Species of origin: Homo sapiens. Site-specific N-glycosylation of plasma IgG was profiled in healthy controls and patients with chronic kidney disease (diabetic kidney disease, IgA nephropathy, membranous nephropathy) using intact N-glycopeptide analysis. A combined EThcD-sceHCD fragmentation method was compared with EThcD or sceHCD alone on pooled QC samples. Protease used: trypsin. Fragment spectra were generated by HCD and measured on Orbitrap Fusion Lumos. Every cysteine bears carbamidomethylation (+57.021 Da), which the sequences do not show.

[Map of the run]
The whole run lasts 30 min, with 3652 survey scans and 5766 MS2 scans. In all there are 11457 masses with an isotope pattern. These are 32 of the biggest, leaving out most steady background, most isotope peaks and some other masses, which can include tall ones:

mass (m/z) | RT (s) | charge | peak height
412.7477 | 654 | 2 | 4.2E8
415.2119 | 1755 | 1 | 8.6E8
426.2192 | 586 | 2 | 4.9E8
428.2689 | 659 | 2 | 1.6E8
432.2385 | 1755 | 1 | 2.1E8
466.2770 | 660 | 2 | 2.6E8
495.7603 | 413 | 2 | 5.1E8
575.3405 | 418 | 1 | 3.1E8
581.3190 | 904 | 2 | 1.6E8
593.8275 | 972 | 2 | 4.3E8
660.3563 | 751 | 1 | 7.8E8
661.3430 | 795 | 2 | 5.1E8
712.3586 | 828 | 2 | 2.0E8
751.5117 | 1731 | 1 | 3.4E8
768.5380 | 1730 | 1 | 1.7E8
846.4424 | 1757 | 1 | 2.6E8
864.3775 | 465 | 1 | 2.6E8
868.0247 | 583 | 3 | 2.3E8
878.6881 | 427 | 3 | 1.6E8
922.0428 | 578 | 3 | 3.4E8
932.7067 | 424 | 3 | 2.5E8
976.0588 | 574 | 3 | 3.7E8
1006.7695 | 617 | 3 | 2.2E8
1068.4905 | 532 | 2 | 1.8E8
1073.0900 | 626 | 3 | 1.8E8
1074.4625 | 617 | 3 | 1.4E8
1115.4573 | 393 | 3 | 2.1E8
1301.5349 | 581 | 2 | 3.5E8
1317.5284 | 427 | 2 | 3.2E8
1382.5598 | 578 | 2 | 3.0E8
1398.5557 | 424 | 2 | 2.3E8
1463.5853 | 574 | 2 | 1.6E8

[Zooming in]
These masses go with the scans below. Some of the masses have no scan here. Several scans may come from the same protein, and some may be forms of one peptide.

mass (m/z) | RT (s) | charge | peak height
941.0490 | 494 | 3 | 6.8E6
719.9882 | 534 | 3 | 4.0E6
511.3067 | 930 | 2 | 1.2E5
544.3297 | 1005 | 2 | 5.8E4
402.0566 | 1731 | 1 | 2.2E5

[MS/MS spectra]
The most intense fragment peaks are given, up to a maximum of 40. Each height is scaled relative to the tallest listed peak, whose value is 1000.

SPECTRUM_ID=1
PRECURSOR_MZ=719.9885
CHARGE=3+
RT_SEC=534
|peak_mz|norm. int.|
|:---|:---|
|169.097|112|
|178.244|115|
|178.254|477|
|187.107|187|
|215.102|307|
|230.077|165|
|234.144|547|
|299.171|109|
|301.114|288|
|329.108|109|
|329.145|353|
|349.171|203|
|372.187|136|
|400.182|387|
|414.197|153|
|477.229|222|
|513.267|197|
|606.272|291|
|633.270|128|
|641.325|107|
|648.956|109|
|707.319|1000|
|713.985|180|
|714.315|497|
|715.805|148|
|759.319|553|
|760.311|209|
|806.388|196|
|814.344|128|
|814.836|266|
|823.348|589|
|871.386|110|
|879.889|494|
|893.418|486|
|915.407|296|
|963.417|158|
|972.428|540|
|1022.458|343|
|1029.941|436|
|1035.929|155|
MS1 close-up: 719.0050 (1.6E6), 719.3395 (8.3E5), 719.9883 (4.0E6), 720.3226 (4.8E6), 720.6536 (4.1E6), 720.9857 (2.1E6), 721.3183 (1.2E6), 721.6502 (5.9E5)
Assigned peaks:
m/z 234.144: y2
m/z 349.171: y3
m/z 477.229: y4
m/z 606.272: y5
m/z 707.319: y6
m/z 806.388: y7
m/z 893.418: y8
m/z 715.805: y13^2
m/z 759.319: y14^2
m/z 823.348: y15^2
m/z 879.889: y16^2
m/z 915.407: y17^2
m/z 972.428: y18^2
m/z 1029.941: y19^2
m/z 215.102: b2
m/z 329.145: b3
m/z 400.182: b4
m/z 513.267: b5
m/z 641.325: b6
m/z 814.344: y15-H2O^2
m/z 814.836: y15-NH3^2
m/z 963.417: y18-H2O^2
m/z 187.107: a2
m/z 372.187: a4
m/z 713.985: precursor-H2O^3
m/z 714.315: precursor-NH3^3
m/z 230.077: DN internal
m/z 299.171: NAL internal
m/z 301.114: DNA internal
m/z 414.197: DNAL internal
Likeliest peptide: VDNALQSGNSQESVTEQDSK + a sodium ion in place of a proton (+21.982 Da) (site open)
ID confidence: fairly high, 90%

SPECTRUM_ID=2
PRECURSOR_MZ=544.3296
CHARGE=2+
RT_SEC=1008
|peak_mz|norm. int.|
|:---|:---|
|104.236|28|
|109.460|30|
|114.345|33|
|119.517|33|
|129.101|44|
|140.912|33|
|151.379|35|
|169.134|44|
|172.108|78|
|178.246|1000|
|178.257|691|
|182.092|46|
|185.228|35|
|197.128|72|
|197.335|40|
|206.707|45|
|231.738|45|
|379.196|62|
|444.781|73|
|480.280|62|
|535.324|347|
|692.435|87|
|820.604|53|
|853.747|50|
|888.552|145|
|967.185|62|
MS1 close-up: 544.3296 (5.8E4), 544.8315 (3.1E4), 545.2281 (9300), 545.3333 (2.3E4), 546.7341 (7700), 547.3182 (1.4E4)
Assigned peaks:
m/z 480.280: y4
m/z 692.435: y6
m/z 888.552: y8
m/z 444.781: y8^2
m/z 129.101: y1-H2O
m/z 182.092: b2-H2O
m/z 379.196: b4-NH3
m/z 172.108: a2
m/z 535.324: precursor-H2O^2
Likeliest peptide: QAPVLVIYGK
ID confidence: medium, 80%

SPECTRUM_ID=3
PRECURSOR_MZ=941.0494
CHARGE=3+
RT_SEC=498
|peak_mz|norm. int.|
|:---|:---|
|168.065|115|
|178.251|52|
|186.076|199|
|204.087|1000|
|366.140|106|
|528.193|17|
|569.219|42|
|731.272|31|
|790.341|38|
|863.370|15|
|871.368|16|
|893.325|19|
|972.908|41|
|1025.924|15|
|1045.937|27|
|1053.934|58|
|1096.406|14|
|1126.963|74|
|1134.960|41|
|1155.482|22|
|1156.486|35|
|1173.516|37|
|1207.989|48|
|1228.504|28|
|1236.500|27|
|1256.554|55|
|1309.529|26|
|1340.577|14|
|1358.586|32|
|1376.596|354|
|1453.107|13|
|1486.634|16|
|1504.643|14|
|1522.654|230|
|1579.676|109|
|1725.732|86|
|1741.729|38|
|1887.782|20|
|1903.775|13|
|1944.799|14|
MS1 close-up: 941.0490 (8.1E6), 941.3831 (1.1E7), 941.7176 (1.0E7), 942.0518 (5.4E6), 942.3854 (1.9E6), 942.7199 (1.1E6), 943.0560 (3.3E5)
Assigned peaks: none
Likeliest peptide: unknown

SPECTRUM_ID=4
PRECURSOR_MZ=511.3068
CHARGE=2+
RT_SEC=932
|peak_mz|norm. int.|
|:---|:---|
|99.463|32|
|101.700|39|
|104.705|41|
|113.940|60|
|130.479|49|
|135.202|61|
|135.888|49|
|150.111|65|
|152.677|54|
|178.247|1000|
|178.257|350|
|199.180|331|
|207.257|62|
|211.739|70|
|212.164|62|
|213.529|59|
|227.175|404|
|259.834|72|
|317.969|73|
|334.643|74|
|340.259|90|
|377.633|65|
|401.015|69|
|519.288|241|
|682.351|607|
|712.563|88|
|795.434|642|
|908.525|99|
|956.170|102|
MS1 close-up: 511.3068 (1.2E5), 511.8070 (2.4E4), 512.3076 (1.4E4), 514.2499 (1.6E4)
Assigned peaks:
m/z 682.351: y6
m/z 795.434: y7
m/z 908.525: y8
m/z 227.175: b2
m/z 340.259: b3
m/z 199.180: a2
Likeliest peptide: ILLTFSTGR[Methyl]
ID confidence: very low, 35%

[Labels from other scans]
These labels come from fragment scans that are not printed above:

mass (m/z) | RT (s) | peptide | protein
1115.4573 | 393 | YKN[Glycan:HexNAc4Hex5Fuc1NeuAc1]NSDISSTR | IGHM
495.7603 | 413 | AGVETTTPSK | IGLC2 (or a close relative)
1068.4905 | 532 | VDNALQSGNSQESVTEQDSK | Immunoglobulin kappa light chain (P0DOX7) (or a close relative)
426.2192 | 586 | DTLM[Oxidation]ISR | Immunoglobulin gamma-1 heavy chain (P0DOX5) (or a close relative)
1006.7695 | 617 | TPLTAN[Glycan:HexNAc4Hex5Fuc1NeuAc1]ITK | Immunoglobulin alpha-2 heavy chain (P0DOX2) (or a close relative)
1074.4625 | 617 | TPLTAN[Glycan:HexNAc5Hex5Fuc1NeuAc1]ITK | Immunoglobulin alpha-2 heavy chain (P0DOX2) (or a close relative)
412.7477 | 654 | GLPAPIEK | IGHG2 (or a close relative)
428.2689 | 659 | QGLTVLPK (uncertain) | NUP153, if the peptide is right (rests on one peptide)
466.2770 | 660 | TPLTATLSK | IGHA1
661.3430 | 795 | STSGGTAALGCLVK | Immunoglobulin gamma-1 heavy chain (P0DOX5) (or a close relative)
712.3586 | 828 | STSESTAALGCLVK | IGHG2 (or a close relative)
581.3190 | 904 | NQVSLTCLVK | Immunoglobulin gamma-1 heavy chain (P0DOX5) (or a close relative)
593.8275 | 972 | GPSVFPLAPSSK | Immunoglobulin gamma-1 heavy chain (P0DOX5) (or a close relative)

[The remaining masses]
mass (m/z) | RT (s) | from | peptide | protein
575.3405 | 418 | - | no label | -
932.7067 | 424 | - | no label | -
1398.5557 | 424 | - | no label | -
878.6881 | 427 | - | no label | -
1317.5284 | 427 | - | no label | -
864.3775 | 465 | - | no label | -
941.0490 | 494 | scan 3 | no label | -
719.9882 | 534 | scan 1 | VDNALQSGNSQESVTEQDSK and a sodium ion in place of a proton (+21.982 Da), position not fixed by the fragments | Immunoglobulin kappa light chain (P0DOX7) (or a close relative)
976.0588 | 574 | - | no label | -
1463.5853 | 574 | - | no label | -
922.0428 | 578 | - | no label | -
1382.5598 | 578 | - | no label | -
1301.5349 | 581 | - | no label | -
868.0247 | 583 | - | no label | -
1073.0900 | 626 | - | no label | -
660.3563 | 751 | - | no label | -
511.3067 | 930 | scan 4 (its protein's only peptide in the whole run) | ILLTFSTGR[Methyl] (only a guess) | MMP16, if the peptide is right (rests on one peptide)
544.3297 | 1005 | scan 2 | QAPVLVIYGK (uncertain) | IGLV3-19, if the peptide is right
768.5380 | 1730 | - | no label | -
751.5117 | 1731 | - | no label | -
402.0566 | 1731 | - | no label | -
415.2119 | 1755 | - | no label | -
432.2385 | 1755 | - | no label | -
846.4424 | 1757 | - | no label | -